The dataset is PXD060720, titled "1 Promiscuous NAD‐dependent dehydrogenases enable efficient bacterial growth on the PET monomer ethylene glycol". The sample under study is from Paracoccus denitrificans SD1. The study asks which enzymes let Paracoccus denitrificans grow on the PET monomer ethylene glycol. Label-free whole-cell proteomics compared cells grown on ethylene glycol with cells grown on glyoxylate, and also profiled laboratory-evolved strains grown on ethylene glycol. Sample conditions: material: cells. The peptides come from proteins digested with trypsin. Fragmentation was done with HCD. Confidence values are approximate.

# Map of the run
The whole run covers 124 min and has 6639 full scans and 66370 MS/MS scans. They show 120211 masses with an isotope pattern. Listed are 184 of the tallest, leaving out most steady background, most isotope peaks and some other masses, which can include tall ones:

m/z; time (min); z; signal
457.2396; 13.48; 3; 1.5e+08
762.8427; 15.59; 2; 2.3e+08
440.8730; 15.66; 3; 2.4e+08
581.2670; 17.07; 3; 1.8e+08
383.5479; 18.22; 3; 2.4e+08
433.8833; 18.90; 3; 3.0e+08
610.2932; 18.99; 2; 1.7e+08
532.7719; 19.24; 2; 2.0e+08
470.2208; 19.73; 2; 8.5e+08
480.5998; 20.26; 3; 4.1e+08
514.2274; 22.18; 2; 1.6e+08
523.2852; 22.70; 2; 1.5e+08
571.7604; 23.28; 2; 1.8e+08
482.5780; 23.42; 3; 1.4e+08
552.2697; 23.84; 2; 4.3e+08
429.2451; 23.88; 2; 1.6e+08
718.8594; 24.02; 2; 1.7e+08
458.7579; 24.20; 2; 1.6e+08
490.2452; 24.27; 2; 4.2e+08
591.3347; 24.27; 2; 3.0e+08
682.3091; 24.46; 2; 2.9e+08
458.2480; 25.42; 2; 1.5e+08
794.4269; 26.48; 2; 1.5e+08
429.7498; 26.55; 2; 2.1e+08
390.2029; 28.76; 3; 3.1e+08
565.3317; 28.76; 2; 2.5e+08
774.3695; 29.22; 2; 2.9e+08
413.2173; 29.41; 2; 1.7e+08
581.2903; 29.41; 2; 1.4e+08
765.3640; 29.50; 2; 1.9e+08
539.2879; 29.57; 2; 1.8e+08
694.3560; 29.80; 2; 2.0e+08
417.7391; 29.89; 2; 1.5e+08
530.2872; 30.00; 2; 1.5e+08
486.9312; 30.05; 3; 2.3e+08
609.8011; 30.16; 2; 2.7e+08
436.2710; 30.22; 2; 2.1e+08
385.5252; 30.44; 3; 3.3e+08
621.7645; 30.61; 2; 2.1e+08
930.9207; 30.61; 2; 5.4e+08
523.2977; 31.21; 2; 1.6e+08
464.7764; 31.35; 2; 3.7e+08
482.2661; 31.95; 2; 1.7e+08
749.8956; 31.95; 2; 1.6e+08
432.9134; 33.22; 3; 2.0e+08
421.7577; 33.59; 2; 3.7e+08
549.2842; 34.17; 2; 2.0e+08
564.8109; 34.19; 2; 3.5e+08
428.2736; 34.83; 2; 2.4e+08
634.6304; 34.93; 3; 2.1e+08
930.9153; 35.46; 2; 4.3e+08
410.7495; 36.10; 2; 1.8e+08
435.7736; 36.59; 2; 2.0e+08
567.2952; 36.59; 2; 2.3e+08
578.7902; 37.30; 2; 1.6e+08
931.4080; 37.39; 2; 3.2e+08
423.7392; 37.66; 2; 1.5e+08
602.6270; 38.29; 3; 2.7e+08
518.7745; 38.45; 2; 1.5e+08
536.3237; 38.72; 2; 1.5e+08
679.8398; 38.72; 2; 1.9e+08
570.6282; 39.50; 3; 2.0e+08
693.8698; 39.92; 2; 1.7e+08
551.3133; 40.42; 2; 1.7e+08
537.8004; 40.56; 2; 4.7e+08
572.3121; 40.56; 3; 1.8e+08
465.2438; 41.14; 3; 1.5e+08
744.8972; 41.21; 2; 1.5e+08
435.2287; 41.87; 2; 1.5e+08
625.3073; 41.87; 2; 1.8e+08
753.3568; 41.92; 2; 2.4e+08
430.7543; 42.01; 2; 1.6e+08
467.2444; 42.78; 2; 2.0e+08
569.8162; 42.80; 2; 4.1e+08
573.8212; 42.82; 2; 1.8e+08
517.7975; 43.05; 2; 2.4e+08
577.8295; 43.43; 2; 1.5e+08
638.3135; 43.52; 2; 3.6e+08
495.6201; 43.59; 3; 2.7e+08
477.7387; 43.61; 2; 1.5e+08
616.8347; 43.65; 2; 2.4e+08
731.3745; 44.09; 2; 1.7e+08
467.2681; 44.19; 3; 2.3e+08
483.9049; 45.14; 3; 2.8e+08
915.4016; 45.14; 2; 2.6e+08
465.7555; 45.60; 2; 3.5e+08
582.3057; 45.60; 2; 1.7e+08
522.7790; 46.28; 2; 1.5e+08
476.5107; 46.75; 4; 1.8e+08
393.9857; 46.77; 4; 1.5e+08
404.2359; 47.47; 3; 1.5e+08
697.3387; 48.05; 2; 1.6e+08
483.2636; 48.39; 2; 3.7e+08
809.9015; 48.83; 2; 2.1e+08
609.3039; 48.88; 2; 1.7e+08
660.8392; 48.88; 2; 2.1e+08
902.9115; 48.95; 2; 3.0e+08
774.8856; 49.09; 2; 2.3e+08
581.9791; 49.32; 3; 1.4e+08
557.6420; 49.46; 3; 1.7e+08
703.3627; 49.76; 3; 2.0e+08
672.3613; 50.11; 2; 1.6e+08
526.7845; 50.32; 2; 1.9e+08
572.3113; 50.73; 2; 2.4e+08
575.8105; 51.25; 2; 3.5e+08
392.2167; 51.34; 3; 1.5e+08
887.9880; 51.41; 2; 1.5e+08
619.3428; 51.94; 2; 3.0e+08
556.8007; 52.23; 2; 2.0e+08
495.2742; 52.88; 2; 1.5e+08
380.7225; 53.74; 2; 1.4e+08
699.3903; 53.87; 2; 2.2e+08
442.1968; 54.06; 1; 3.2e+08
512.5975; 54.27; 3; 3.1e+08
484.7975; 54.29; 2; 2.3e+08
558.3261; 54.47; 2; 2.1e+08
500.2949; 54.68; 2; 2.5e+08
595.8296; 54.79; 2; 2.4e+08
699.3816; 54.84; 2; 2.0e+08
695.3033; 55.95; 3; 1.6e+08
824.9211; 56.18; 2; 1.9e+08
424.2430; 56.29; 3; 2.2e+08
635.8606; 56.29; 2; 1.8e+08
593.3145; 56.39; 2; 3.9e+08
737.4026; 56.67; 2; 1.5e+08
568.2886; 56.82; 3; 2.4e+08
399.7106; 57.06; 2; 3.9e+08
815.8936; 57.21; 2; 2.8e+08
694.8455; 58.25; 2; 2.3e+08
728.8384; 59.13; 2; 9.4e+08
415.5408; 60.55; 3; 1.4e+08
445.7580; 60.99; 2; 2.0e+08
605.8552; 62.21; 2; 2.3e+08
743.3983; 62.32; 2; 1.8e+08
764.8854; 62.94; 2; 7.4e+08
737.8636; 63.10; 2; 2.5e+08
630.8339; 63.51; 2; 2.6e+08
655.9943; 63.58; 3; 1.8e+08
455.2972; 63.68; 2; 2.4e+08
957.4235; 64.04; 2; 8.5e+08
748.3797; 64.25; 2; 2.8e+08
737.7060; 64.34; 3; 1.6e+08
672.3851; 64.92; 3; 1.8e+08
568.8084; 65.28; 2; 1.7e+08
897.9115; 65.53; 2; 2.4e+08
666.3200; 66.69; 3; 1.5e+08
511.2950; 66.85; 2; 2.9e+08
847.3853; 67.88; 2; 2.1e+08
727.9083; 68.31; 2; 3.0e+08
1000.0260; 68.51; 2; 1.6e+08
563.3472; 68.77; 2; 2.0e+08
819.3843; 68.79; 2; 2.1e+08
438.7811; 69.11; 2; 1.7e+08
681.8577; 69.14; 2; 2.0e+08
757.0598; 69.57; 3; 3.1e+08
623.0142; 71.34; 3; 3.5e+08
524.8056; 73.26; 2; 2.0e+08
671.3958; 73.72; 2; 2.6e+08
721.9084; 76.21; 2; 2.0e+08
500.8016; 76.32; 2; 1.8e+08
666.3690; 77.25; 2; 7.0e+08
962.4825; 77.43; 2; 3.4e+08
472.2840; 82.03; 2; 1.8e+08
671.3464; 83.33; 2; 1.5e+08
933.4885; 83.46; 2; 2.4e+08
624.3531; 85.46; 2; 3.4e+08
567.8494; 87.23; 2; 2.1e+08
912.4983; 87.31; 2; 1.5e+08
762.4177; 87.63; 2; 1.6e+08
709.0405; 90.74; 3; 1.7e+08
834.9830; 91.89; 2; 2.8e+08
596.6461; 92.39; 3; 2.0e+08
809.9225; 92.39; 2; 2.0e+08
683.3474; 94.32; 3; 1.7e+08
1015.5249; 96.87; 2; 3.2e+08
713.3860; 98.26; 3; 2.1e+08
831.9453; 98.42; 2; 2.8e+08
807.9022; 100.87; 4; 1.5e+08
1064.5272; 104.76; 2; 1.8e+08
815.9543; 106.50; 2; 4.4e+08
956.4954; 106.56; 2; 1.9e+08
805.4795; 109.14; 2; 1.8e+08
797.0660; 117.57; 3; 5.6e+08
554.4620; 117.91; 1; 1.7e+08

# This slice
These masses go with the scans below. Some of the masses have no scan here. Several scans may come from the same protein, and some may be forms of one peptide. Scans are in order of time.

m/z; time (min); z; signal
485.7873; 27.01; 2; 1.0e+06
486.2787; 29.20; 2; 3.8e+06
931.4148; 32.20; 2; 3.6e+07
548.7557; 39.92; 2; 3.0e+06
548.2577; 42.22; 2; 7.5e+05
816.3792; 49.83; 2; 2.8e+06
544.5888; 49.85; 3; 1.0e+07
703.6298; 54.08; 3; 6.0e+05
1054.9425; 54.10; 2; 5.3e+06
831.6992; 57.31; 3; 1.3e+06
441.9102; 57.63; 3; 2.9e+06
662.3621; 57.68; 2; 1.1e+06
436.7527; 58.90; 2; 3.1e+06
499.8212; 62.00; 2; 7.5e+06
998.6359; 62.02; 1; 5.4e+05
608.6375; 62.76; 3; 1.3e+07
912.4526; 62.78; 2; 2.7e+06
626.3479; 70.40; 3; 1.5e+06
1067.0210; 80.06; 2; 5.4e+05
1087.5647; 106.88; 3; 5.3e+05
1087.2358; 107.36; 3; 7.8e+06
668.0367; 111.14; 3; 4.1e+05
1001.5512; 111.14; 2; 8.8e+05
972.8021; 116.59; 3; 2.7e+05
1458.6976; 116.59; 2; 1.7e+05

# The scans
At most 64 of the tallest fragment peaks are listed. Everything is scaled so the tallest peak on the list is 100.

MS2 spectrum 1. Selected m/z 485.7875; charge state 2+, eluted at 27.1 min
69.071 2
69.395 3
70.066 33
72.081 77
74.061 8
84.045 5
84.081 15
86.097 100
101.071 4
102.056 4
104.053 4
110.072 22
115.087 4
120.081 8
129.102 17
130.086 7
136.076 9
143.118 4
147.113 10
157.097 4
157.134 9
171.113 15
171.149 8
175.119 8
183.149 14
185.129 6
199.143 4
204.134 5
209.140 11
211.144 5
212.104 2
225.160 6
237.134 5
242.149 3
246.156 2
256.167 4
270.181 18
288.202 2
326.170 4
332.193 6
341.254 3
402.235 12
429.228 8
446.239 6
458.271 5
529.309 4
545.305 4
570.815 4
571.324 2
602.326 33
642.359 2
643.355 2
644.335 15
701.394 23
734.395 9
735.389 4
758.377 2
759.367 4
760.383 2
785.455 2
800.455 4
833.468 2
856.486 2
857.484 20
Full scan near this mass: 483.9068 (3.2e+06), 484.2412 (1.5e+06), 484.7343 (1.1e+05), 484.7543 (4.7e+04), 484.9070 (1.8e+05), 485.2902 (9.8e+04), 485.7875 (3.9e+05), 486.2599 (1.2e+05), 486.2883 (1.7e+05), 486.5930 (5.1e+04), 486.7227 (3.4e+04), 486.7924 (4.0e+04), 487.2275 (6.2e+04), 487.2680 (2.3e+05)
Peptide candidates:
1) IGVVGVNGAGK (0.99)
Protein: Energy-dependent translational throttle protein EttA (ettA, A1B3K6)
Annotation:
y1 +K 147.113
y2 +G 204.134
y4 +GA 332.193
y5 +N 446.239
y6 +V 545.305
y7 +G 602.326
y8 +V 701.394
y9 +V 800.455
y10 +G 857.484
b2 +IG 171.113
b3 +V 270.181
y1-H2O 129.102
y1-NH3 130.086
a2 143.118
GV internal 157.097
VV-CO internal 171.149
VV internal 199.143
imm V 72.081
imm K-NH3 84.081
imm L/I 86.097
Further peaks fit a co-eluting peptide: AALADASVPR, 2+, precursor 485.77. Ions: y1 175.119, b3 256.167, y4 458.271, y5 529.309, y6 644.335

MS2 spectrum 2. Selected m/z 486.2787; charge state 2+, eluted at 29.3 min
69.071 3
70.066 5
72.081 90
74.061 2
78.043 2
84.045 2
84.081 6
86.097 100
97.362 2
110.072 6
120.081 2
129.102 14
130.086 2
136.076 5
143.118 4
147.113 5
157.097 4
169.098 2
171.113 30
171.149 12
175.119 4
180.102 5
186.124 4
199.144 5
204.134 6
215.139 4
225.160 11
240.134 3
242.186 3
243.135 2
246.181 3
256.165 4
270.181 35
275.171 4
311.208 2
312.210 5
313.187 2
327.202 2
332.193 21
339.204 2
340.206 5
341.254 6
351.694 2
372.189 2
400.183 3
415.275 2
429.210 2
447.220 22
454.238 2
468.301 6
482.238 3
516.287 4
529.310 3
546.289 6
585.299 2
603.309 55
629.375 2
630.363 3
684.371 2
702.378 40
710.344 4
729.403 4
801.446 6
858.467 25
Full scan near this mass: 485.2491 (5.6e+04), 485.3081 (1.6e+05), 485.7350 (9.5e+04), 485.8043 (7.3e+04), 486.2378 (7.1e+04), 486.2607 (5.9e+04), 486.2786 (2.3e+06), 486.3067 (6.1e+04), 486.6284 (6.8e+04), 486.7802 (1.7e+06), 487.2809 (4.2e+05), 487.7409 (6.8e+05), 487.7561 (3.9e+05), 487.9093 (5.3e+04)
Compared with scan 1, this peptide measures about 0.98 Da heavier. The peaks in common include scan 1's b2, b3, y1, y2 and y4. Shifted by that mass: that scan's y5 to 447.220, y6 to 546.289, y7 to 603.309, y8 to 702.378, y9 to 801.446.
Peptide candidates:
1) IGVVGVN[Deamidated]GAGK (0.99)
Protein: Energy-dependent translational throttle protein EttA (ettA, A1B3K6)
Annotation:
y1 +K 147.113
y2 +G 204.134
y3 +A 275.171
y4 +G 332.193
y5 +N[Deamidated] 447.220
y6 +V 546.289
y7 +G 603.309
y8 +V 702.378
y8^2 351.694
y9 +V 801.446
y10 +G 858.467
b2 +IG 171.113
b3 +V 270.181
y1-H2O 129.102
y1-NH3 130.086
y2-H2O 186.124
a2 143.118
a3 242.186
GV internal 157.097
VV-CO internal 171.149
VV internal 199.144
GVV internal 256.165
GVVG internal 313.187
imm V 72.081
imm K-NH3 84.081
imm L/I 86.097

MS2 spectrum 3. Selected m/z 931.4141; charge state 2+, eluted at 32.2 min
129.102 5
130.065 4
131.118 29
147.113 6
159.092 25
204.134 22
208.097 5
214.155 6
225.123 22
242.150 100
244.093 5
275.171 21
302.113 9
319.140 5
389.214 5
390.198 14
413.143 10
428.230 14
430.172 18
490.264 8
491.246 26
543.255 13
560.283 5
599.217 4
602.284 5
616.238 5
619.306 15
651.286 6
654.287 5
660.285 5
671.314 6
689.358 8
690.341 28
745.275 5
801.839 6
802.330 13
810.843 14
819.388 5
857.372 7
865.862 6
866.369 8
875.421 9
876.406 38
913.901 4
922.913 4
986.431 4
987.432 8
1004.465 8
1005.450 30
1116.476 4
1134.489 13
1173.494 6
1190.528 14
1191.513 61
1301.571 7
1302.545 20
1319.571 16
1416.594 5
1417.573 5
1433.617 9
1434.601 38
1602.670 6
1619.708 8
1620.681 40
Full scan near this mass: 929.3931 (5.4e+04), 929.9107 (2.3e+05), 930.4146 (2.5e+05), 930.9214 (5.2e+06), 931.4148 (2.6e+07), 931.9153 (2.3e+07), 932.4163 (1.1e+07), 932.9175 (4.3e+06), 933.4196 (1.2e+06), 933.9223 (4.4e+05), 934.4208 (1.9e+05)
Peptide candidates: no peptide assigned
Seems to contain ions of: LQWDQGEEGEAQTNAGK, 2+, precursor 930.92. Ions: y1 147.113, y2 204.134, b2 242.150, y3 275.171, y4 389.214, b3 428.230, y5 490.264, b4 543.255, b5 671.314, y7 689.358, y9 875.421, y10 1004.465, y12 1190.528, y14 1433.617

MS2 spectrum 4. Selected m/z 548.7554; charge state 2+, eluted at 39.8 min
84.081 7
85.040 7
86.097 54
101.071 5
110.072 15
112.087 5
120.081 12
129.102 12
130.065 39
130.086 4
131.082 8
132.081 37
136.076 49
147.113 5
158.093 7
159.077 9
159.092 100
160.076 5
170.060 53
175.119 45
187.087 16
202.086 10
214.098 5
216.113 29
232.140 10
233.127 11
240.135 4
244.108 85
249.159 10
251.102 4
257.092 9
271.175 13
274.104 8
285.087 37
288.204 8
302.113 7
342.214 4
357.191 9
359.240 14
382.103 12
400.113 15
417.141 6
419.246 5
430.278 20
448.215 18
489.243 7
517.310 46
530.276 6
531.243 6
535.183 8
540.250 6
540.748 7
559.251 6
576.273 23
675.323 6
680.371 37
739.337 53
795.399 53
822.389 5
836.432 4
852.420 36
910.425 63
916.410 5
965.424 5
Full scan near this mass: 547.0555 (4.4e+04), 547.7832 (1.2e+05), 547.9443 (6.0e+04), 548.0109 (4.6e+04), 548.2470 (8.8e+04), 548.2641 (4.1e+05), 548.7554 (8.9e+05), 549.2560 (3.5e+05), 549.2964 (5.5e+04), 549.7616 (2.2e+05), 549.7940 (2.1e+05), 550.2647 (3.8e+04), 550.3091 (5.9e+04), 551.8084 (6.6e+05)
Peptide candidates:
1) WDDYSAAIR (0.99)
Protein: ADP/GDP-polyphosphate phosphotransferase (Pden_4500, A1BAM0)
Annotation:
y1 +R 175.119
y2 +I 288.204
y3 +A 359.240
y4 +A 430.278
y5 +S 517.310
y6 +Y 680.371
y7 +D 795.399
y8 +D 910.425
b2 +WD 302.113
b3 +D 417.141
y1-NH3 158.093
y2-NH3 271.175
y3-NH3 342.214
SA-CO internal 131.082
SA internal 159.077
YS internal 251.102
imm L/I 86.097
imm R-NH3 112.087
imm Y 136.076
imm W 159.092
Further peaks fit a co-eluting peptide: GWLYQSEGR, 2+, precursor 548.26. Ions: y2 232.140, b2 244.108, b3 357.191, y4 448.215, y5 576.273, y6 739.337, y7 852.420

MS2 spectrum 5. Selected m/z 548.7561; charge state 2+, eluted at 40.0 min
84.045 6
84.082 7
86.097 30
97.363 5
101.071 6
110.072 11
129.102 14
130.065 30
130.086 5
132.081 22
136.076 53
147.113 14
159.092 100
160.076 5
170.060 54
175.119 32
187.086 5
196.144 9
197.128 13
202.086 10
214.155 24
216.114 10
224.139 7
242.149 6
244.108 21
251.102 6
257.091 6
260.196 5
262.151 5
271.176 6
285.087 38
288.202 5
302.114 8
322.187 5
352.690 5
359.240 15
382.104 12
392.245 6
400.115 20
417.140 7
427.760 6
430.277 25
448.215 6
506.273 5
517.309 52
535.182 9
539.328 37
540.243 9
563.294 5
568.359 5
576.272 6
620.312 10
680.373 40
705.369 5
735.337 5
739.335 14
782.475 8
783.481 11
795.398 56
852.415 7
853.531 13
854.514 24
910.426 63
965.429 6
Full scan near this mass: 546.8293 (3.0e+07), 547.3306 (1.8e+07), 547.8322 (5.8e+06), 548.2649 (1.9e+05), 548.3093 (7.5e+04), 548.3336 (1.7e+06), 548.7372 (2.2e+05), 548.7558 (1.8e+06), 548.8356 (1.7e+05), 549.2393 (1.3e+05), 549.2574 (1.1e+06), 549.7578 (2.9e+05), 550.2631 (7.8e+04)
The same precursor as scan 4 and at about the same time. Recurring here: scan 4's y1, y2, y3, y4, y5, y6, y7 and y8.
Peptide candidates:
1) WDDYSAAIR (0.99)
Protein: ADP/GDP-polyphosphate phosphotransferase (Pden_4500, A1BAM0)
Annotation:
y1 +R 175.119
y2 +I 288.202
y3 +A 359.240
y4 +A 430.277
y5 +S 517.309
y6 +Y 680.373
y7 +D 795.398
y8 +D 910.426
b2 +WD 302.114
b3 +D 417.140
y2-NH3 271.176
precursor-NH3^2 540.243
YS internal 251.102
imm L/I 86.097
imm Y 136.076
imm W 159.092
Further peaks fit a co-eluting peptide: GWLYQSEGR, 2+, precursor 548.26. Ions: b2 244.108, y4 448.215, y5 576.272, y6 739.335, y7 852.415

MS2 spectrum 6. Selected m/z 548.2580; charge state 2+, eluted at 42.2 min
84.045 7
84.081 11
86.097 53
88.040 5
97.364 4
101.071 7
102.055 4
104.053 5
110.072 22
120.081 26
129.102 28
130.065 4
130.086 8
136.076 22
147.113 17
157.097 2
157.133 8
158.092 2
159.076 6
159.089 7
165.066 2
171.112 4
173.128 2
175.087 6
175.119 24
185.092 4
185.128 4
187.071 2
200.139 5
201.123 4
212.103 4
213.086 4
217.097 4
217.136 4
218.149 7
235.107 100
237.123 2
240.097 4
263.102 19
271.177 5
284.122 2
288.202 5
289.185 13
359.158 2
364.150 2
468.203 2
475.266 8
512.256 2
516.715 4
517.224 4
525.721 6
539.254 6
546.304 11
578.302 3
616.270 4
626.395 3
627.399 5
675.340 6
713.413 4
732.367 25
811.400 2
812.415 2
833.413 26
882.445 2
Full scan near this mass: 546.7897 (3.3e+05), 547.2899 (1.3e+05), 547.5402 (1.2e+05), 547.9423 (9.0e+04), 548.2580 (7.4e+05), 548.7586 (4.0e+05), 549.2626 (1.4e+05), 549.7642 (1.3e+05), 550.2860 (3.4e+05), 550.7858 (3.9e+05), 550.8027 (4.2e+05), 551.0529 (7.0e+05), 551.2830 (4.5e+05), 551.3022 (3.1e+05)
Peptide candidates:
1) DFTGEAWAAK (0.99)
Protein: Energy-dependent translational throttle protein EttA (ettA, A1B3K6)
Annotation:
y1 +K 147.113
y2 +A 218.149
y3 +A 289.185
y4 +W 475.266
y5 +A 546.304
y6 +E 675.340
y7 +G 732.367
y8 +T 833.413
b2 +DF 263.102
b3 +T 364.150
y1-H2O 129.102
y1-NH3 130.086
y2-H2O 200.139
y2-NH3 201.123
y3-H2O 271.177
a1 88.040
a2 235.107
precursor-H2O^2 539.254
TG internal 159.076
GE internal 187.071
TGEA internal 359.158
imm E-H2O 84.045
imm K-NH3 84.081
imm E 102.055
imm F 120.081
imm W 159.089

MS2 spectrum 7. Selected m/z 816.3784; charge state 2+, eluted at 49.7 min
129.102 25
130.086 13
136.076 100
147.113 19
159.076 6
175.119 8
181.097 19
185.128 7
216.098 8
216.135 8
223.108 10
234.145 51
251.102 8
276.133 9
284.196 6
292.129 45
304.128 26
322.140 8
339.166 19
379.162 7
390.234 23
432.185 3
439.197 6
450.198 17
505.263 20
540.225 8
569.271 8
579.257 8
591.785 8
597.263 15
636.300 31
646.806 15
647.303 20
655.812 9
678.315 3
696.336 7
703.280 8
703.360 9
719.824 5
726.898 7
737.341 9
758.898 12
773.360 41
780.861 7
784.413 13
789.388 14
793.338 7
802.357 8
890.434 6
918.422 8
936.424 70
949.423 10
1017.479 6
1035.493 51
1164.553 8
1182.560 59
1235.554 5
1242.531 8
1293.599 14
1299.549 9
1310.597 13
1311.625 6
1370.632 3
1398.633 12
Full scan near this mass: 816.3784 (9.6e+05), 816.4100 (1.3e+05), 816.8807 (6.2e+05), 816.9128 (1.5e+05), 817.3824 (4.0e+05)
Peptide candidates:
1) ASYQFVYHMDGVSK (0.99)
Protein: Energy-dependent translational throttle protein EttA (ettA, A1B3K6)
Annotation:
y1 +K 147.113
y2 +S 234.145
y4 +GV 390.234
y5 +D 505.263
y6 +M 636.300
y7 +H 773.360
y8 +Y 936.424
y9 +V 1035.493
y10 +F 1182.560
y10^2 591.785
y11^2 +Q 655.812
y12^2 +Y 737.341
y13^2 +S 780.861
b2 +AS 159.076
b3 +Y 322.140
b4 +Q 450.198
b5 +F 597.263
b6 +V 696.336
b10 1242.531
b11 +G 1299.549
y1-H2O 129.102
y1-NH3 130.086
y2-H2O 216.135
y8-H2O 918.422
y9-H2O 1017.479
y10-H2O 1164.553
y11-NH3 1293.599
y11-H2O^2 646.806
y11-NH3^2 647.303
b3-H2O 304.128
b4-H2O 432.185
b5-H2O 579.257
a5 569.271
SY-CO internal 223.108
SY internal 251.102
QF internal 276.133
YQ internal 292.129
SYQ internal 379.162
YQF internal 439.197
imm Y 136.076
Further peaks fit a co-eluting peptide: ALVITDETPPAGYER, 2+, precursor 816.42. Ions: y1 175.119, b2 185.128, b3 284.196, y7 789.388, y8 890.434, y11 1235.554

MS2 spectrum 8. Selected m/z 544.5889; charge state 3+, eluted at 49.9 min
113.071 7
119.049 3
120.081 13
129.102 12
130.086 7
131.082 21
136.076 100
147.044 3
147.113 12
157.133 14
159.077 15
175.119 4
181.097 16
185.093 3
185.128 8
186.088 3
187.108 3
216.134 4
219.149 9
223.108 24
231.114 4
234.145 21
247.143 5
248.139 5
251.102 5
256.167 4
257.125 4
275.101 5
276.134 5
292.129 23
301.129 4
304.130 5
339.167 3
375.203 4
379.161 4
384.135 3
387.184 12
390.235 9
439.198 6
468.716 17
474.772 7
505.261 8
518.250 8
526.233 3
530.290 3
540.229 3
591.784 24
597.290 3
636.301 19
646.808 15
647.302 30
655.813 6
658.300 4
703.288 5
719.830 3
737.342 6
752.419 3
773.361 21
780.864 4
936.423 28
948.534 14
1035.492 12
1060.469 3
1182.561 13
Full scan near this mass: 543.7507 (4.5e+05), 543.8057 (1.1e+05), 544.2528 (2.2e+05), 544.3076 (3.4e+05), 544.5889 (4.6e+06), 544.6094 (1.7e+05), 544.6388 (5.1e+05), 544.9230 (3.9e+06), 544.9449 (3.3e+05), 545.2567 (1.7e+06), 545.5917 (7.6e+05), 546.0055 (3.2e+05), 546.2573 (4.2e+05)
Same neutral mass as scan 7, at another charge and at about the same time. The peaks in common include that scan's y7, y8, y9, y10, y10^2, y11^2, y12^2 and y13^2.
Peptide candidates:
1) ASYQFVYHMDGVSK (0.99)
Protein: Energy-dependent translational throttle protein EttA (ettA, A1B3K6)
Annotation:
y1 +K 147.113
y2 +S 234.145
y4 +GV 390.235
y5 +D 505.261
y6 +M 636.301
y7 +H 773.361
y7^2 387.184
y8 +Y 936.423
y8^2 468.716
y9 +V 1035.492
y9^2 518.250
y10 +F 1182.561
y10^2 591.784
y11^2 +Q 655.813
y12^2 +Y 737.342
y13^2 +S 780.864
b2 +AS 159.077
y1-H2O 129.102
y1-NH3 130.086
y2-H2O 216.134
y4-NH3^2 187.108
y11-H2O^2 646.808
y11-NH3^2 647.302
b3-H2O 304.130
a2 131.082
FV-CO internal 219.149
SY-CO internal 223.108
FV internal 247.143
QF-CO internal 248.139
SY internal 251.102
QF internal 276.134
YQ internal 292.129
YH internal 301.129
QFV internal 375.203
SYQ internal 379.161
HMD internal 384.135
YQF internal 439.198
SYQF internal 526.233
imm F 120.081
imm Y 136.076

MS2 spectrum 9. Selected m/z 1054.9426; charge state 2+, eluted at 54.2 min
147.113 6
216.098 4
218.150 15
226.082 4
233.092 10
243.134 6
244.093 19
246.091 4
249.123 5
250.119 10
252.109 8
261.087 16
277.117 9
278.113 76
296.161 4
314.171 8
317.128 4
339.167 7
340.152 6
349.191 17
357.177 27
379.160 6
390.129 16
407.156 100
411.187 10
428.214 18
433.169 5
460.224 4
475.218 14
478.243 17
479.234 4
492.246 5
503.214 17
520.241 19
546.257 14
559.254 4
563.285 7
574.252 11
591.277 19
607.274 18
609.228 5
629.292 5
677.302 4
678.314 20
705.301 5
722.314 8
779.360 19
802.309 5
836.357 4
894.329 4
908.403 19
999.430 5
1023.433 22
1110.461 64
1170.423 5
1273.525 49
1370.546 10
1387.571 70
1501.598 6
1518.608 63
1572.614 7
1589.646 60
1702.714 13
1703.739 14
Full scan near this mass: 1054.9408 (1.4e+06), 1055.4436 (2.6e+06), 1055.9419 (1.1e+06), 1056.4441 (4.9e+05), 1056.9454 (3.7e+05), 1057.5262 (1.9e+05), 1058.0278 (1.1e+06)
Peptide candidates:
1) YNELAMNYSDETAEEMAK (0.99)
Protein: Energy-dependent translational throttle protein EttA (ettA, A1B3K6)
Annotation:
y1 +K 147.113
y2 +A 218.150
y3 +M 349.191
y5 +EE 607.274
y6 +A 678.314
y7 +T 779.360
y8 +E 908.403
y9 +D 1023.433
y10 +S 1110.461
y11 +Y 1273.525
y12 +N 1387.571
y13 +M 1518.608
y14 +A 1589.646
y15 +L 1702.714
b2 +YN 278.113
b3 +E 407.156
b4 +L 520.241
b5 +A 591.277
b6 +M 722.314
b7 +N 836.357
b8 +Y 999.430
y4-H2O 460.224
y12-NH3 1370.546
y14-NH3 1572.614
b2-NH3 261.087
b3-NH3 390.129
b4-NH3 503.214
b5-NH3 574.252
a2 250.119
a3 379.160
a4 492.246
a5 563.285
NE-CO internal 216.098
NE-H2O internal 226.082
EL internal 243.134
NE internal 244.093
MN internal 246.091
ELA-H2O internal 296.161
ELA internal 314.171
AMN internal 317.128
NEL-H2O internal 339.167
NEL internal 357.177
NELA internal 428.214

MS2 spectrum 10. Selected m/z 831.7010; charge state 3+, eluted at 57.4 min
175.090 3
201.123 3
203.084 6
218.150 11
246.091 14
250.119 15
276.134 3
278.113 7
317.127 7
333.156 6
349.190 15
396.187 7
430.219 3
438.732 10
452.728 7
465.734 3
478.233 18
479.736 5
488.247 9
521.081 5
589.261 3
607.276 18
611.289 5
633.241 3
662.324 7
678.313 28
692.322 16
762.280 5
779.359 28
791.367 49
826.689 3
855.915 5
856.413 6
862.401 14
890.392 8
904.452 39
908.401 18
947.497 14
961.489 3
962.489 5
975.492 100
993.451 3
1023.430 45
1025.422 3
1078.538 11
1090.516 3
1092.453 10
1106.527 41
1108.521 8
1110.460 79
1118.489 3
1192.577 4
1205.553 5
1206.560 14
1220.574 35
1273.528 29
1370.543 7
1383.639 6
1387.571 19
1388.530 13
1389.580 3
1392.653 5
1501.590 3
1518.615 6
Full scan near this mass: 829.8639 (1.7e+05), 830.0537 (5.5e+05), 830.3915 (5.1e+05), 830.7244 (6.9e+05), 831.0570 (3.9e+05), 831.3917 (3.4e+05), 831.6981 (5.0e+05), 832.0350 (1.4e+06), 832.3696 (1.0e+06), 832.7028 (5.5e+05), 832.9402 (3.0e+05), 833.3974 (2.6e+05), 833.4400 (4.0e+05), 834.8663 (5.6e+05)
Relative to scan 9, this peptide measures about 384.21 Da heavier. Shared peaks include scan 9's y6, y7, y8, y9, y10, y11, y12 and y13. Moved by the same mass: that scan's b2 to 662.324 (b5 here), b3 to 791.367 (b6 here), b4 to 904.452 (b7 here), b5 to 975.492 (b8 here), b6 to 1106.527 (b9 here).
Peptide candidates:
1) LDRYNELAMNYSDETAEEMAK (0.99)
Protein: Energy-dependent translational throttle protein EttA (ettA, A1B3K6)
Annotation:
y2 +AK 218.150
y3 +M 349.190
y4 +E 478.233
y5 +E 607.276
y6 +A 678.313
y7 +T 779.359
y8 +E 908.401
y9 +D 1023.430
y10 +S 1110.460
y11 +Y 1273.528
y12 +N 1387.571
y13 +M 1518.615
b5 662.324
b6 +E 791.367
b6^2 396.187
b7 +L 904.452
b7^2 452.728
b8 +A 975.492
b8^2 488.247
b9 +M 1106.527
b10 +N 1220.574
b11 +Y 1383.639
b11^2 692.322
y5-H2O 589.261
y8-H2O 890.392
y10-H2O 1092.453
y12-NH3 1370.543
y13-NH3 1501.590
b8-NH3^2 479.736
a2 201.123
a8 947.497
a9 1078.538
a10 1192.577
AM-CO internal 175.090
AM internal 203.084
MN internal 246.091
YN-CO internal 250.119
YN internal 278.113
AMN internal 317.127

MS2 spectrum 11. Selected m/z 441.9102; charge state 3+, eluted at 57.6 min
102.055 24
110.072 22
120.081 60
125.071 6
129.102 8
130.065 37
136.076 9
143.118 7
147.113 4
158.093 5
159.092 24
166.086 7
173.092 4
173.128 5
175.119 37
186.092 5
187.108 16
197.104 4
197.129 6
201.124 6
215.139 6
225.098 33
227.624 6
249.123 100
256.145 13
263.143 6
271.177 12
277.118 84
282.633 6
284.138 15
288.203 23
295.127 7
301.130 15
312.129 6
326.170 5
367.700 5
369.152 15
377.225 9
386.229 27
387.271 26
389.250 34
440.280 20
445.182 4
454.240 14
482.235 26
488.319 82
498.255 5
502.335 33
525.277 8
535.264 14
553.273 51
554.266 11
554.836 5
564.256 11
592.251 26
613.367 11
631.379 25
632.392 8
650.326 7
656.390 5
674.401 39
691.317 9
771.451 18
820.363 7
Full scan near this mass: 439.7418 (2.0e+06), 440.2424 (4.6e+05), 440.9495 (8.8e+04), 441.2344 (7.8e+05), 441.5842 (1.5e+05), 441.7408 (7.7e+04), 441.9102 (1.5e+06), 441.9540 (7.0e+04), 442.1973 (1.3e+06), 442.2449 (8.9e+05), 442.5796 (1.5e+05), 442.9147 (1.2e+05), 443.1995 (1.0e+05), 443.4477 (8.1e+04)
Peptide candidates:
1) SHSGIAPWTVIR (0.99)
Protein: ADP/GDP-polyphosphate phosphotransferase (Pden_4500, A1BAM0)
Annotation:
y1 +R 175.119
y2 +I 288.203
y3 +V 387.271
y4 +T 488.319
y5 +W 674.401
y6 +P 771.451
y6^2 386.229
b2 +SH 225.098
b3 +S 312.129
b4 +G 369.152
b5 +I 482.235
b6 +A 553.273
b7 +P 650.326
y1-NH3 158.093
y2-NH3 271.177
y5-H2O 656.390
y6-H2O^2 377.225
b6-H2O 535.264
a2 197.104
a3 284.138
a5 454.240
a6 525.277
TV-CO internal 173.128
TV internal 201.124
imm H 110.072
imm W 159.092

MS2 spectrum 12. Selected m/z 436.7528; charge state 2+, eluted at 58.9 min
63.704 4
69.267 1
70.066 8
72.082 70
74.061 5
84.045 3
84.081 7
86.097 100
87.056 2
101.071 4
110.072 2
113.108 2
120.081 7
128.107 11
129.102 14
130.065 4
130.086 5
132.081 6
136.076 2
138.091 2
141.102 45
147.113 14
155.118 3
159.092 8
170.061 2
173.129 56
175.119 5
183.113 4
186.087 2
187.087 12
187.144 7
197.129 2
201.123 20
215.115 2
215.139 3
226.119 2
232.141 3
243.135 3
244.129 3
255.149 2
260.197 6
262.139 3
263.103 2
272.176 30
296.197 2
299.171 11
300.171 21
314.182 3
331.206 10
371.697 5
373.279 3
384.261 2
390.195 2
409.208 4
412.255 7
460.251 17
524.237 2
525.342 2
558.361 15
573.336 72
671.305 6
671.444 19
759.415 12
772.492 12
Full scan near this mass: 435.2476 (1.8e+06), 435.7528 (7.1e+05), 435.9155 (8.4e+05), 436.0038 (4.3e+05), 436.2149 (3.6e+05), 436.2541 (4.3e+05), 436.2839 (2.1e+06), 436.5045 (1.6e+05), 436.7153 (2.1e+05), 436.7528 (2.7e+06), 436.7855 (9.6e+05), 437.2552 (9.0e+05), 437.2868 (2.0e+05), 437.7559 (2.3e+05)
Peptide candidates:
1) LWLEVGR (0.99)
Protein: ADP/GDP-polyphosphate phosphotransferase (Pden_4500, A1BAM0)
Annotation:
y1 +R 175.119
y2 +G 232.141
y3 +V 331.206
y4 +E 460.251
y5 +L 573.336
y6 +W 759.415
b2 +LW 300.171
y2-NH3 215.115
y3-NH3 314.182
y6-NH3^2 371.697
a2 272.176
LE-CO internal 215.139
LE internal 243.135
imm V 72.082
imm E-H2O 84.045
imm L/I 86.097
imm W 159.092
Further peaks fit a co-eluting peptide: VTLGQLIK, 2+, precursor 436.28. Ions: y1 147.113, b2 201.123, y2 260.197, y3 373.279, y5 558.361, y6 671.444, y7 772.492

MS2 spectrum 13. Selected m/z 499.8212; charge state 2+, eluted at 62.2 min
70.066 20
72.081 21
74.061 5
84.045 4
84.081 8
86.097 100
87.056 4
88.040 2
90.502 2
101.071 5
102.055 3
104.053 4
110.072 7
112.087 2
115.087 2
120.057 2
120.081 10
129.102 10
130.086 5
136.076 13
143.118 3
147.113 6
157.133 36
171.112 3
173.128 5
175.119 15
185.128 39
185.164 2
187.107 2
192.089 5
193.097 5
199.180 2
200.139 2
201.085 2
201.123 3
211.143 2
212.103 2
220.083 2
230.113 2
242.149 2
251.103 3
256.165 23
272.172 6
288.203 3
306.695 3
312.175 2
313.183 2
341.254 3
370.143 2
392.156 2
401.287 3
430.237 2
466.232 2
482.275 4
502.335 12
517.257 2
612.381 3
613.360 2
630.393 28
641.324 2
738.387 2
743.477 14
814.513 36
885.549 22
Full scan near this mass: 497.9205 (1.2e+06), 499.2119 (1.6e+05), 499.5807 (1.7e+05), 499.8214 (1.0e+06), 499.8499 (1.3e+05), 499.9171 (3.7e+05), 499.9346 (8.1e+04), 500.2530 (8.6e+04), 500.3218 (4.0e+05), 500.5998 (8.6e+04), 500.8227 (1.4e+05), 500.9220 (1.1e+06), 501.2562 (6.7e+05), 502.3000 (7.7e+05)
Peptide candidates:
1) IAAIQTILR (0.99)
Protein: ADP/GDP-polyphosphate phosphotransferase (Pden_4500, A1BAM0)
Annotation:
y1 +R 175.119
y2 +L 288.203
y3 +I 401.287
y4 +T 502.335
y5 +Q 630.393
y6 +I 743.477
y7 +A 814.513
y8 +A 885.549
b2 +IA 185.128
b3 +A 256.165
y5-H2O 612.381
y5-H2O^2 306.695
a2 157.133
QT-H2O internal 212.103
QT internal 230.113
IQ internal 242.149
imm T 74.061
imm Q-NH3 84.045
imm L/I 86.097
imm Q 101.071
imm R-NH3 112.087

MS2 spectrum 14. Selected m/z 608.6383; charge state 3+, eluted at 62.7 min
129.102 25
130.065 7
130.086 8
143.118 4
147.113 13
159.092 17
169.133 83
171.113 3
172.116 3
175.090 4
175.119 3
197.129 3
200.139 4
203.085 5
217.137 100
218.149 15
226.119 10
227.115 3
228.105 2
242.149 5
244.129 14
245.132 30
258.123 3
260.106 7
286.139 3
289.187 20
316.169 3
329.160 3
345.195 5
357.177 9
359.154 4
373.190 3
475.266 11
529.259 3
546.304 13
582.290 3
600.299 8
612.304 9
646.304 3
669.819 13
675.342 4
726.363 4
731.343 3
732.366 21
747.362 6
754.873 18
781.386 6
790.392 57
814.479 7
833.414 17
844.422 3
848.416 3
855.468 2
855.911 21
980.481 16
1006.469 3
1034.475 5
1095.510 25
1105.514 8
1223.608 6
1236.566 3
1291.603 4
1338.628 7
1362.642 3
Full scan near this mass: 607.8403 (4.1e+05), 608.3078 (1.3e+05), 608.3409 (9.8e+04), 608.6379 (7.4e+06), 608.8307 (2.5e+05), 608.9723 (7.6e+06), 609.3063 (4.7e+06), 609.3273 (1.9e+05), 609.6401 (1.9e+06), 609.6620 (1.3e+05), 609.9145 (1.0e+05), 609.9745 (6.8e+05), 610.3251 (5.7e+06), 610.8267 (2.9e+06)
Relative to scan 6, the neutral mass is about 728.39 Da heavier. The peaks in common include scan 6's y1, y2, y3, y4, y5, y6, y7 and y8.
Peptide candidates:
1) IMAGIDKDFTGEAWAAK (0.99)
Protein: Energy-dependent translational throttle protein EttA (ettA, A1B3K6)
Annotation:
y1 +K 147.113
y2 +A 218.149
y3 +A 289.187
y4 +W 475.266
y5 +A 546.304
y6 +E 675.342
y7 +G 732.366
y8 +T 833.414
y9 +F 980.481
y10 +D 1095.510
y11 +K 1223.608
y11^2 612.304
y12 +D 1338.628
y12^2 669.819
y13^2 +I 726.363
y14^2 +G 754.873
y15^2 +A 790.392
y16^2 +M 855.911
b2 +IM 245.132
b3 +A 316.169
b4 +G 373.190
b8 844.422
y1-H2O 129.102
y1-NH3 130.086
y2-H2O 200.139
y15-H2O^2 781.386
a2 217.137
a4 345.195
GI-CO internal 143.118
GI internal 171.113
MA-CO internal 175.090
MA internal 203.085
AGI internal 242.149
DK internal 244.129
AW internal 258.123
MAG internal 260.106
GID internal 286.139
AWA internal 329.160
AGID internal 357.177
DKD internal 359.154
imm W 159.092

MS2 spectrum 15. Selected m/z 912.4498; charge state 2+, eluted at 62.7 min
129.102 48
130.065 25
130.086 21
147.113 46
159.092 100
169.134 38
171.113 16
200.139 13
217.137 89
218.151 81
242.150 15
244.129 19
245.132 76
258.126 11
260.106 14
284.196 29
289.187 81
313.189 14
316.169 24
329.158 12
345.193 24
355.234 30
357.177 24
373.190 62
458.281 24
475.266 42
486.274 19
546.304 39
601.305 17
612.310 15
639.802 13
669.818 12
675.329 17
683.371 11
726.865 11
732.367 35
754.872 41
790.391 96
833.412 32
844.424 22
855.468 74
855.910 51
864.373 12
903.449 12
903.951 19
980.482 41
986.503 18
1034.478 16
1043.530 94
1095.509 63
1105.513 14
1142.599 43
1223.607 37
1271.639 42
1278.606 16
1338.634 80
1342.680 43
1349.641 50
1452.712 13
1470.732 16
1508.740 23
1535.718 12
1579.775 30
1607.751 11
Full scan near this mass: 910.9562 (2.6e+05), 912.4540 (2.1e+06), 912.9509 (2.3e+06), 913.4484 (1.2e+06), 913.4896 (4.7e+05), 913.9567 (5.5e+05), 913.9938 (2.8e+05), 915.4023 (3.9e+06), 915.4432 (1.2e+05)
Same neutral mass as scan 14, in a different charge state and at about the same time. The peaks in common include that scan's y10, y11, y11^2, y12, y12^2, y14^2, y15^2 and y16^2.
Peptide candidates:
1) IMAGIDKDFTGEAWAAK (0.99)
Protein: Energy-dependent translational throttle protein EttA (ettA, A1B3K6)
Annotation:
y1 +K 147.113
y2 +A 218.151
y3 +A 289.187
y4 +W 475.266
y5 +A 546.304
y7 +GE 732.367
y8 +T 833.412
y9 +F 980.482
y10 +D 1095.509
y11 +K 1223.607
y11^2 612.310
y12 +D 1338.634
y12^2 669.818
y14 +GI 1508.740
y14^2 754.872
y15 +A 1579.775
y15^2 790.391
y16^2 +M 855.910
b2 +IM 245.132
b3 +A 316.169
b4 +G 373.190
b5 +I 486.274
b6 +D 601.305
b8 +KD 844.424
b12 1278.606
b12^2 639.802
b13 +A 1349.641
b13^2 675.329
b14 +W 1535.718
y1-H2O 129.102
y1-NH3 130.086
y2-H2O 200.139
a2 217.137
a4 345.193
a5 458.281
precursor-H2O^2 903.449
GI internal 171.113
AGI internal 242.150
DK internal 244.129
MAG internal 260.106
AWA internal 329.158
AGID internal 357.177
imm W 159.092
precursor-H2O^2 iso1 903.951

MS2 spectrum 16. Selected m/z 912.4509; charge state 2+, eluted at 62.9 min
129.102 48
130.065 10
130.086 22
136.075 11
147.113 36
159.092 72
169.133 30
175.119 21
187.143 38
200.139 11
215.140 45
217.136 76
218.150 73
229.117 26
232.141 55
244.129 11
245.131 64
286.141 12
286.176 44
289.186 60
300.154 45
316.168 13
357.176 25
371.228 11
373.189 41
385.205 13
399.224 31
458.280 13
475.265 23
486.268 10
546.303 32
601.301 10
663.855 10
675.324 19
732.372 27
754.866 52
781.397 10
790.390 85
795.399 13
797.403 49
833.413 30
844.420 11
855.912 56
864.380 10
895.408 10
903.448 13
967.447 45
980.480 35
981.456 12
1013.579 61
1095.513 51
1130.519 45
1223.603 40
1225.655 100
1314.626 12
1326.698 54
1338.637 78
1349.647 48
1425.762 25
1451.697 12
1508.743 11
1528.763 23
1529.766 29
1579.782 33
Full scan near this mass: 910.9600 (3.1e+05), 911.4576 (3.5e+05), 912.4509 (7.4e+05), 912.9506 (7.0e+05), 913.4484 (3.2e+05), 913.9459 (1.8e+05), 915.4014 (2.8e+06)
Same precursor as scan 15 and at about the same time. Shared peaks include that scan's y10, y11, y12, y14, y14^2, y15, y15^2 and y16^2.
Peptide candidates:
1) IMAGIDKDFTGEAWAAK (0.99)
Protein: Energy-dependent translational throttle protein EttA (ettA, A1B3K6)
Annotation:
y1 +K 147.113
y2 +A 218.150
y3 +A 289.186
y4 +W 475.265
y5 +A 546.303
y7 +GE 732.372
y8 +T 833.413
y9 +F 980.480
y10 +D 1095.513
y11 +K 1223.603
y12 +D 1338.637
y14 +GI 1508.743
y14^2 754.866
y15 +A 1579.782
y15^2 790.390
y16^2 +M 855.912
b2 +IM 245.131
b3 +A 316.168
b4 +G 373.189
b5 +I 486.268
b6 +D 601.301
b8 +KD 844.420
b13 1349.647
b13^2 675.324
y1-H2O 129.102
y1-NH3 130.086
y2-H2O 200.139
a2 217.136
a5 458.280
precursor-H2O^2 903.448
DK internal 244.129
GID internal 286.141
AGID internal 357.176
imm W 159.092
Further peaks fit a co-eluting peptide: IDAVVTPDPAITQLQSR, 2+, precursor 912.50. Ions: y1 175.119, b2 229.117, b3 300.154, b4 399.224, y9 1013.579, y11 1225.655, y12 1326.698, y13 1425.762

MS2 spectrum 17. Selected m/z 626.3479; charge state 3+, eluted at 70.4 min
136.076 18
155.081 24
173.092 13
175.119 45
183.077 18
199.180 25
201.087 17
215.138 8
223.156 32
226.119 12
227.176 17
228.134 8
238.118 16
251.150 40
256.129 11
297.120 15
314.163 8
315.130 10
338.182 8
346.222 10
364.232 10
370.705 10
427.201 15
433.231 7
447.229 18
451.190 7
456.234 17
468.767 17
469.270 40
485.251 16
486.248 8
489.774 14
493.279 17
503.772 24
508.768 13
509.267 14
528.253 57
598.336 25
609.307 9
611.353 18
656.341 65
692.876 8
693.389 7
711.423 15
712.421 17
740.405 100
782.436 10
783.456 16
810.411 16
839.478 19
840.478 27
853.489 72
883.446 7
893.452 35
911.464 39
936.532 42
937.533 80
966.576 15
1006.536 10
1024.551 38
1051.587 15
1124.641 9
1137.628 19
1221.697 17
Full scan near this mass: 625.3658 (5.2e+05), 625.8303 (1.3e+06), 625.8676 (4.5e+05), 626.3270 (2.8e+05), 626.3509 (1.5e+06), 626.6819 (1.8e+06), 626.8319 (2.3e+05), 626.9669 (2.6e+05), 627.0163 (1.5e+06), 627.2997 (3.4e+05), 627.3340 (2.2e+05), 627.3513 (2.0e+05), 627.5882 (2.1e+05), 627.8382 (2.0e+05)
Peptide candidates:
1) HLIEYPGTILIVTHDR (0.99)
Protein: Energy-dependent translational throttle protein EttA (ettA, A1B3K6)
Annotation:
y1 +R 175.119
y3 +HD 427.201
y4 +T 528.253
y5^2 +V 314.163
y6 +I 740.405
y6^2 370.705
y7 +L 853.489
y8 +I 966.576
y10 +GT 1124.641
y11 +P 1221.697
y11^2 611.353
y12^2 +Y 692.876
b2 +HL 251.150
b3 +I 364.232
b4 +E 493.279
b5 +Y 656.341
b7 +PG 810.411
b8 +T 911.464
b8^2 456.234
b9 +I 1024.551
b10 +L 1137.628
y5-H2O 609.307
b3-H2O 346.222
b8-H2O 893.452
b8-H2O^2 447.229
b9-H2O 1006.536
b9-H2O^2 503.772
a2 223.156
PG internal 155.081
LI-CO internal 199.180
TI internal 215.138
LI internal 227.176
PGT-H2O internal 238.118
PGT internal 256.129
VTH internal 338.182
imm Y 136.076

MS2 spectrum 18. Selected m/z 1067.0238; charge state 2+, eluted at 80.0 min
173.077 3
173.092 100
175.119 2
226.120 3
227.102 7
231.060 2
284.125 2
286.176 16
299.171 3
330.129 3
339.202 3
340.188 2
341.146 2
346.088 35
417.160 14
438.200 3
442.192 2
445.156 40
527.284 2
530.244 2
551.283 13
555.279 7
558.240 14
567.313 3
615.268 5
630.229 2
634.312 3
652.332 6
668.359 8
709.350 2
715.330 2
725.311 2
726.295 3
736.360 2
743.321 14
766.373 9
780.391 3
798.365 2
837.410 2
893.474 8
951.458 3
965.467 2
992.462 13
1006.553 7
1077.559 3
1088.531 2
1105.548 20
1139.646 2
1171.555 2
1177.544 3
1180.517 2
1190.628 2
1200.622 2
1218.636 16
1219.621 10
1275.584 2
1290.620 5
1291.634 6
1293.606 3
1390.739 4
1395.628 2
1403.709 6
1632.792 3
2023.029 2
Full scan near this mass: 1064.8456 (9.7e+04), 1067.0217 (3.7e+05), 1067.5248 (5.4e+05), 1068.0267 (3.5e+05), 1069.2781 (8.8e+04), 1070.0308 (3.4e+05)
Peptide candidates:
1) DDDVIGQPDPQITGGPEILPG (0.99)
Protein: ADP/GDP-polyphosphate phosphotransferase (Pden_4500, A1BAM0)
Annotation:
y2 +PG 173.092
y3 +L 286.176
b2 +DD 231.060
b3 +D 346.088
b4 +V 445.156
b5 +I 558.240
b6 +G 615.268
b7 +Q 743.321
b11 1180.517
b12 +I 1293.606
b7-H2O 725.311
b7-NH3 726.295
b12-H2O 1275.584
a4 417.160
a5 530.244
a7 715.330
QP internal 226.120
PE internal 227.102
GPE internal 284.125
IGQ internal 299.171
DDV internal 330.129
PQI internal 339.202
PEI internal 340.188
QPD internal 341.146
QPDP internal 438.200
PDPQI internal 551.283
PDPQIT internal 652.332

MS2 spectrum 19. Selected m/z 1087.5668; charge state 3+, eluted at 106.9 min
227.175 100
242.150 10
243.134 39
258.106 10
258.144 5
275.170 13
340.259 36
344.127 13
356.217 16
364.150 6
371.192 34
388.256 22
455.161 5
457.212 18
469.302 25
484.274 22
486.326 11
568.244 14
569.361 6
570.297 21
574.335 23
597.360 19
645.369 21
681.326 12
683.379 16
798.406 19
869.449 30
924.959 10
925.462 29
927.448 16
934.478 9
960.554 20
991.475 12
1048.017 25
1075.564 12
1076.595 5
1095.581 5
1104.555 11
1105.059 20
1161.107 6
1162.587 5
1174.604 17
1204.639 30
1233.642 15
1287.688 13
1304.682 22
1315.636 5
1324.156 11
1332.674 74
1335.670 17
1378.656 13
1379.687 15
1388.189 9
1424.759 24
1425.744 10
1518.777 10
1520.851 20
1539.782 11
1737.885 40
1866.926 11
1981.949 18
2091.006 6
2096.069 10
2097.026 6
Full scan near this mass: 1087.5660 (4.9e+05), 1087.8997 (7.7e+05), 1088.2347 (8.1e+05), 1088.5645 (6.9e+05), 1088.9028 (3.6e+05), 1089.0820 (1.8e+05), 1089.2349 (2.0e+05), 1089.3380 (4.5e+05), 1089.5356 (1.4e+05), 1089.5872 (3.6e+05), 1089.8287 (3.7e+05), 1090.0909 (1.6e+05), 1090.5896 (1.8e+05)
Peptide candidates:
1) LLLEQPDMLLLDEPTN[Deamidated]HLDAETIAWLQK (0.95)
Protein: Energy-dependent translational throttle protein EttA (ettA, A1B3K6)
Annotation:
y2 +QK 275.170
y3 +L 388.256
y4 +W 574.335
y5 +A 645.369
y10 1174.604
y11 +L 1287.688
y12 +H 1424.759
y13 +N[Deamidated] 1539.782
y15 +PT 1737.885
y15^2 869.449
y16 +E 1866.926
y17 +D 1981.949
y17^2 991.475
y18^2 +L 1048.017
y19^2 +L 1104.555
y20^2 +L 1161.107
y23^2 +PDM 1332.674
b2 +LL 227.175
b3 +L 340.259
b4 +E 469.302
b5 +Q 597.360
y2-NH3 258.144
y16-H2O^2 924.959
y16-NH3^2 925.462
y23-NH3^2 1324.156
y24-NH3^2 1388.189
b24-NH3^2 1335.670
LQ internal 242.150
LE internal 243.134
EQ internal 258.106
PDM internal 344.127
LLE internal 356.217
LEQ internal 371.192
PDML internal 457.212
LLEQ internal 484.274
PDMLL internal 570.297
PDMLLL internal 683.379
y19^2 iso1 1105.059

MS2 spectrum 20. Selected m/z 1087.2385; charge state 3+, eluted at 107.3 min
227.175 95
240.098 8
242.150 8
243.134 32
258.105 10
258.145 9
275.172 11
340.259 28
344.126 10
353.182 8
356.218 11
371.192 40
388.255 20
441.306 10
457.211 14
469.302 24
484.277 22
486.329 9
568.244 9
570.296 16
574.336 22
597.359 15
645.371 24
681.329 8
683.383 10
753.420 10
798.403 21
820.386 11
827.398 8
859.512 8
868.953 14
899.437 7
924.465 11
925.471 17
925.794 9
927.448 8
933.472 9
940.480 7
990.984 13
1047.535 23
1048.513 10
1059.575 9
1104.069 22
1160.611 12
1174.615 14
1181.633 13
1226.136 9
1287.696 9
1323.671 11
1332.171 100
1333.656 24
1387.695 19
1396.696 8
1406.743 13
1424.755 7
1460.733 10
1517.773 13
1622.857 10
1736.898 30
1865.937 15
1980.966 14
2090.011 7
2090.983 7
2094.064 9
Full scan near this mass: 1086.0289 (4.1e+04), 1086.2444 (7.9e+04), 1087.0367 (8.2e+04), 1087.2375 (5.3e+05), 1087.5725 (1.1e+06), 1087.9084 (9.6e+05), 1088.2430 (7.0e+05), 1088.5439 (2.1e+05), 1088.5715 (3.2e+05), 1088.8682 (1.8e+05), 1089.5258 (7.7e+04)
Relative to scan 19, this peptide measures about 0.98 Da lighter. Shared peaks include scan 19's b5, y2, y3, y4, y5, y10, y11 and y12. Shifted by that mass, divided by the ion's charge: that scan's y15 to 1736.898, y15^2 to 868.953, y16 to 1865.937, y17 to 1980.966, y17^2 to 990.984.
Peptide candidates:
1) LLLEQPDMLLLDEPTNHLDAETIAWLQK (0.99)
Protein: Energy-dependent translational throttle protein EttA (ettA, A1B3K6)
Annotation:
y2 +QK 275.172
y3 +L 388.255
y4 +W 574.336
y5 +A 645.371
y7 +TI 859.512
y9 +AE 1059.575
y10 +D 1174.615
y11 +L 1287.696
y12 +H 1424.755
y15 +PTN 1736.898
y15^2 868.953
y16 +E 1865.937
y16^2 933.472
y17 +D 1980.966
y17^2 990.984
y18 +L 2094.064
y18^2 1047.535
y19^2 +L 1104.069
y20^2 +L 1160.611
y21^2 +M 1226.136
y23^2 +PD 1332.171
y25^2 +EQ 1460.733
b2 +LL 227.175
b3 +L 340.259
b4 +E 469.302
b5 +Q 597.359
b8 +PDM 940.480
y2-NH3 258.145
y12-H2O 1406.743
y16-H2O^2 924.465
y23-NH3^2 1323.671
y24-NH3^2 1387.695
a4 441.306
LQ internal 242.150
LE internal 243.134
PDM internal 344.126
LEQ-H2O internal 353.182
LLE internal 356.218
LEQ internal 371.192
PDML internal 457.211
LLEQ internal 484.277
PDMLL internal 570.296
PDMLLL internal 683.383

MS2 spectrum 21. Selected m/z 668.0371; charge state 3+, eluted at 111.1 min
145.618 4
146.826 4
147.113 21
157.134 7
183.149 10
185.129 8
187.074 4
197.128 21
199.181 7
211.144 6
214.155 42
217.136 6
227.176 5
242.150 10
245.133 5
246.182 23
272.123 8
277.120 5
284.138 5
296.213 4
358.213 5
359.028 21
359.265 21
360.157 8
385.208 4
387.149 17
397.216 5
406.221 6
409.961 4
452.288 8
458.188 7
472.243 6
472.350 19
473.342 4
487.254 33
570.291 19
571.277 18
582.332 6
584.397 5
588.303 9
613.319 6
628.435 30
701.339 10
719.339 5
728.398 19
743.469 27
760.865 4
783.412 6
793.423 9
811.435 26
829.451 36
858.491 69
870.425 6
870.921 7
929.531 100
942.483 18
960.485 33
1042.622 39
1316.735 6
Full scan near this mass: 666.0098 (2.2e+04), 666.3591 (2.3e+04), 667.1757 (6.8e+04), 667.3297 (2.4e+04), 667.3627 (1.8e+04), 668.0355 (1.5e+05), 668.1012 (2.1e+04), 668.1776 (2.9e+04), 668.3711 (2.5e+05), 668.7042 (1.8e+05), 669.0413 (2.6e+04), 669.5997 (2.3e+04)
Peptide candidates:
1) QLPLFETMLADDGVILVK (0.99)
Protein: ADP/GDP-polyphosphate phosphotransferase (Pden_4500, A1BAM0)
Annotation:
y1 +K 147.113
y2 +V 246.182
y3 +L 359.265
y4 +I 472.350
y6 +GV 628.435
y7 +D 743.469
y8 +D 858.491
y9 +A 929.531
y10 +L 1042.622
b2 +QL 242.150
b4 +PL 452.288
b6 +FE 728.398
b7 +T 829.451
b8 +M 960.485
b5-NH3 582.332
b7-H2O 811.435
b8-H2O 942.483
a2 214.155
LA-CO internal 157.134
LP-CO internal 183.149
LA internal 185.129
AD internal 187.074
IL-CO internal 199.181
LP internal 211.144
ML-CO internal 217.136
IL internal 227.176
ML internal 245.133
DGV internal 272.123
FE internal 277.120
PLF internal 358.213
DGVI internal 385.208
DDGV internal 387.149
PLFE internal 487.254
PLFET internal 588.303
PLFETM internal 719.339

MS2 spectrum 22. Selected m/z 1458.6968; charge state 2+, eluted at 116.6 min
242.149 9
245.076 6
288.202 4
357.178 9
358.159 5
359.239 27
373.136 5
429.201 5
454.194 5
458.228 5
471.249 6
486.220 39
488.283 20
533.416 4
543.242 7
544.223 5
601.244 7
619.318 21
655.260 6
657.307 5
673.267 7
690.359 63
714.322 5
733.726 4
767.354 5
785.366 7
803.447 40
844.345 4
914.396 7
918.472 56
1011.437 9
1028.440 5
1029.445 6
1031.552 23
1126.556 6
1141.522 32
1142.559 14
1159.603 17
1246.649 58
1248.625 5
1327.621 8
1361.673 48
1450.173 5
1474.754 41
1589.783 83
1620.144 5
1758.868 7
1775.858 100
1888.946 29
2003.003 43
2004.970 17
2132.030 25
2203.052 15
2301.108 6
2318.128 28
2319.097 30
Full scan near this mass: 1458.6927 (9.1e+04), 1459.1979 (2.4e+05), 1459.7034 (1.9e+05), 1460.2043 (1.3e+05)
Peptide candidates:
1) LQDEIDAENLWDLDSQIDIAMEALR (0.99)
Protein: Energy-dependent translational throttle protein EttA (ettA, A1B3K6)
Annotation:
y2 +LR 288.202
y3 +A 359.239
y4 +E 488.283
y5 +M 619.318
y6 +A 690.359
y7 +I 803.447
y8 +D 918.472
y9 +I 1031.552
y10 +Q 1159.603
y11 +S 1246.649
y12 +D 1361.673
y13 +L 1474.754
y14 +D 1589.783
y15 +W 1775.858
y16 +L 1888.946
y17 +N 2003.003
y18 +E 2132.030
y19 +A 2203.052
y20 +D 2318.128
b2 +LQ 242.149
b3 +D 357.178
b4 +E 486.220
b6 +ID 714.322
b7 +A 785.366
b8 +E 914.396
b9 +N 1028.440
b10 +L 1141.522
b11 +W 1327.621
y4-NH3 471.249
b7-H2O 767.354
b9-NH3 1011.437
precursor-NH3^2 1450.173
DE internal 245.076
DEI internal 358.159
QDE internal 373.136
b9 iso1 1029.445

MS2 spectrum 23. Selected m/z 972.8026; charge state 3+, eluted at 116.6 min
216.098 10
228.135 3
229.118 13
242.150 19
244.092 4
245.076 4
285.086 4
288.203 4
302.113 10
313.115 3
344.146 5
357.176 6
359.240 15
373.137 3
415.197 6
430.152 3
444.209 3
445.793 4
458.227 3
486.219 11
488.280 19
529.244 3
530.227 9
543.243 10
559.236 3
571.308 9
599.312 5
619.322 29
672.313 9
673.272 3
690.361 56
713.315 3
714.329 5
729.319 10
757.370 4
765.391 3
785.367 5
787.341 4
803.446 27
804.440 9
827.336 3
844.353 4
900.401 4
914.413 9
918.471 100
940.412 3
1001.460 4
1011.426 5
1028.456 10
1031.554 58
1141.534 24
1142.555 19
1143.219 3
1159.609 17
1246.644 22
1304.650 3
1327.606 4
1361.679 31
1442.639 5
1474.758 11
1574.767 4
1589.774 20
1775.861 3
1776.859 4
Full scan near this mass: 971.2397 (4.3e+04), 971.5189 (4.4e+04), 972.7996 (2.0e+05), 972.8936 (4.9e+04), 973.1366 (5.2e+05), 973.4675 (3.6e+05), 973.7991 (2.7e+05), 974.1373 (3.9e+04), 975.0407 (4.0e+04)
The same neutral mass as scan 22, in a different charge state and at about the same time. Shared peaks include scan 22's y8, y9, y10, y11, y12, y13, y14 and y15.
Peptide candidates:
1) LQDEIDAENLWDLDSQIDIAMEALR (0.99)
Protein: Energy-dependent translational throttle protein EttA (ettA, A1B3K6)
Annotation:
y2 +LR 288.203
y3 +A 359.240
y4 +E 488.280
y5 +M 619.322
y6 +A 690.361
y7 +I 803.446
y8 +D 918.471
y9 +I 1031.554
y10 +Q 1159.609
y11 +S 1246.644
y12 +D 1361.679
y13 +L 1474.758
y14 +D 1589.774
y15 +W 1775.861
b2 +LQ 242.150
b3 +D 357.176
b4 +E 486.219
b6 +ID 714.329
b7 +A 785.367
b8 +E 914.413
b9 +N 1028.456
b10 +L 1141.534
b11 +W 1327.606
b12 +D 1442.639
y10-H2O^2 571.308
b9-NH3 1011.426
a4 458.227
a7 757.370
SQ internal 216.098
NL internal 228.135
ID internal 229.118
QD internal 244.092
DE internal 245.076
WD internal 302.113
DLD internal 344.146
QDE internal 373.137
LWD internal 415.197
LDSQ internal 444.209
WDLD internal 530.227
y15 iso1 1776.859

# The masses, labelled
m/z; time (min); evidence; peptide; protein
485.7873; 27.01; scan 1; IGVVGVNGAGK; ettA
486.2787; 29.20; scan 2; IGVVGVN[Deamidated]GAGK; ettA
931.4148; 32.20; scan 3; unassigned; -
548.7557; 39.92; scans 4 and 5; WDDYSAAIR; ADP/GDP-polyphosphate phosphotransferase (A1BAM0)
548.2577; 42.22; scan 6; DFTGEAWAAK; ettA
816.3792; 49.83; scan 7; ASYQFVYHMDGVSK; ettA
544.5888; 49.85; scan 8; ASYQFVYHMDGVSK; ettA
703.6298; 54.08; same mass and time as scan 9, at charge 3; YNELAMNYSDETAEEMAK; ettA
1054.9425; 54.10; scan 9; YNELAMNYSDETAEEMAK; ettA
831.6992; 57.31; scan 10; LDRYNELAMNYSDETAEEMAK; ettA
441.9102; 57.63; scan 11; SHSGIAPWTVIR; ADP/GDP-polyphosphate phosphotransferase (A1BAM0)
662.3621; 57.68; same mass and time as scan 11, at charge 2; SHSGIAPWTVIR; ADP/GDP-polyphosphate phosphotransferase (A1BAM0)
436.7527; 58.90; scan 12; LWLEVGR; ADP/GDP-polyphosphate phosphotransferase (A1BAM0)
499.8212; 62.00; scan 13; IAAIQTILR; ADP/GDP-polyphosphate phosphotransferase (A1BAM0)
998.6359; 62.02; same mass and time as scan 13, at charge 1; IAAIQTILR; ADP/GDP-polyphosphate phosphotransferase (A1BAM0)
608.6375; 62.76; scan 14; IMAGIDKDFTGEAWAAK; ettA
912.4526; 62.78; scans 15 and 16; IMAGIDKDFTGEAWAAK; ettA
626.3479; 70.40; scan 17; HLIEYPGTILIVTHDR; ettA
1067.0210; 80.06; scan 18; DDDVIGQPDPQITGGPEILPG; ADP/GDP-polyphosphate phosphotransferase (A1BAM0)
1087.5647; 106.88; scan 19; LLLEQPDMLLLDEPTN[Deamidated]HLDAETIAWLQK; ettA
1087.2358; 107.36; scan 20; LLLEQPDMLLLDEPTNHLDAETIAWLQK; ettA
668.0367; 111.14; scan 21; QLPLFETMLADDGVILVK; ADP/GDP-polyphosphate phosphotransferase (A1BAM0)
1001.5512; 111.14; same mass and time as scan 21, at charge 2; QLPLFETMLADDGVILVK; ADP/GDP-polyphosphate phosphotransferase (A1BAM0)
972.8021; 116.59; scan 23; LQDEIDAENLWDLDSQIDIAMEALR; ettA
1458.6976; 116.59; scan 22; LQDEIDAENLWDLDSQIDIAMEALR; ettA

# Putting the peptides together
- Scans 1, 2, 6, 7, 8, 9, 10, 14, 15, 16, 17, 19, 20, 22 and 23: 9 peptides of Energy-dependent translational throttle protein EttA (ettA, A1B3K6). These scans cover residues 2-15, 37-47, 53-69, 103-148 and 172-215 of its 551 residues.
- Scans 4, 5, 11, 12, 13, 18 and 21: 6 peptides of ADP/GDP-polyphosphate phosphotransferase (Pden_4500, A1BAM0). These scans cover residues 182-206, 237-245, 251-262, 271-279 and 287-307 of its 307 residues.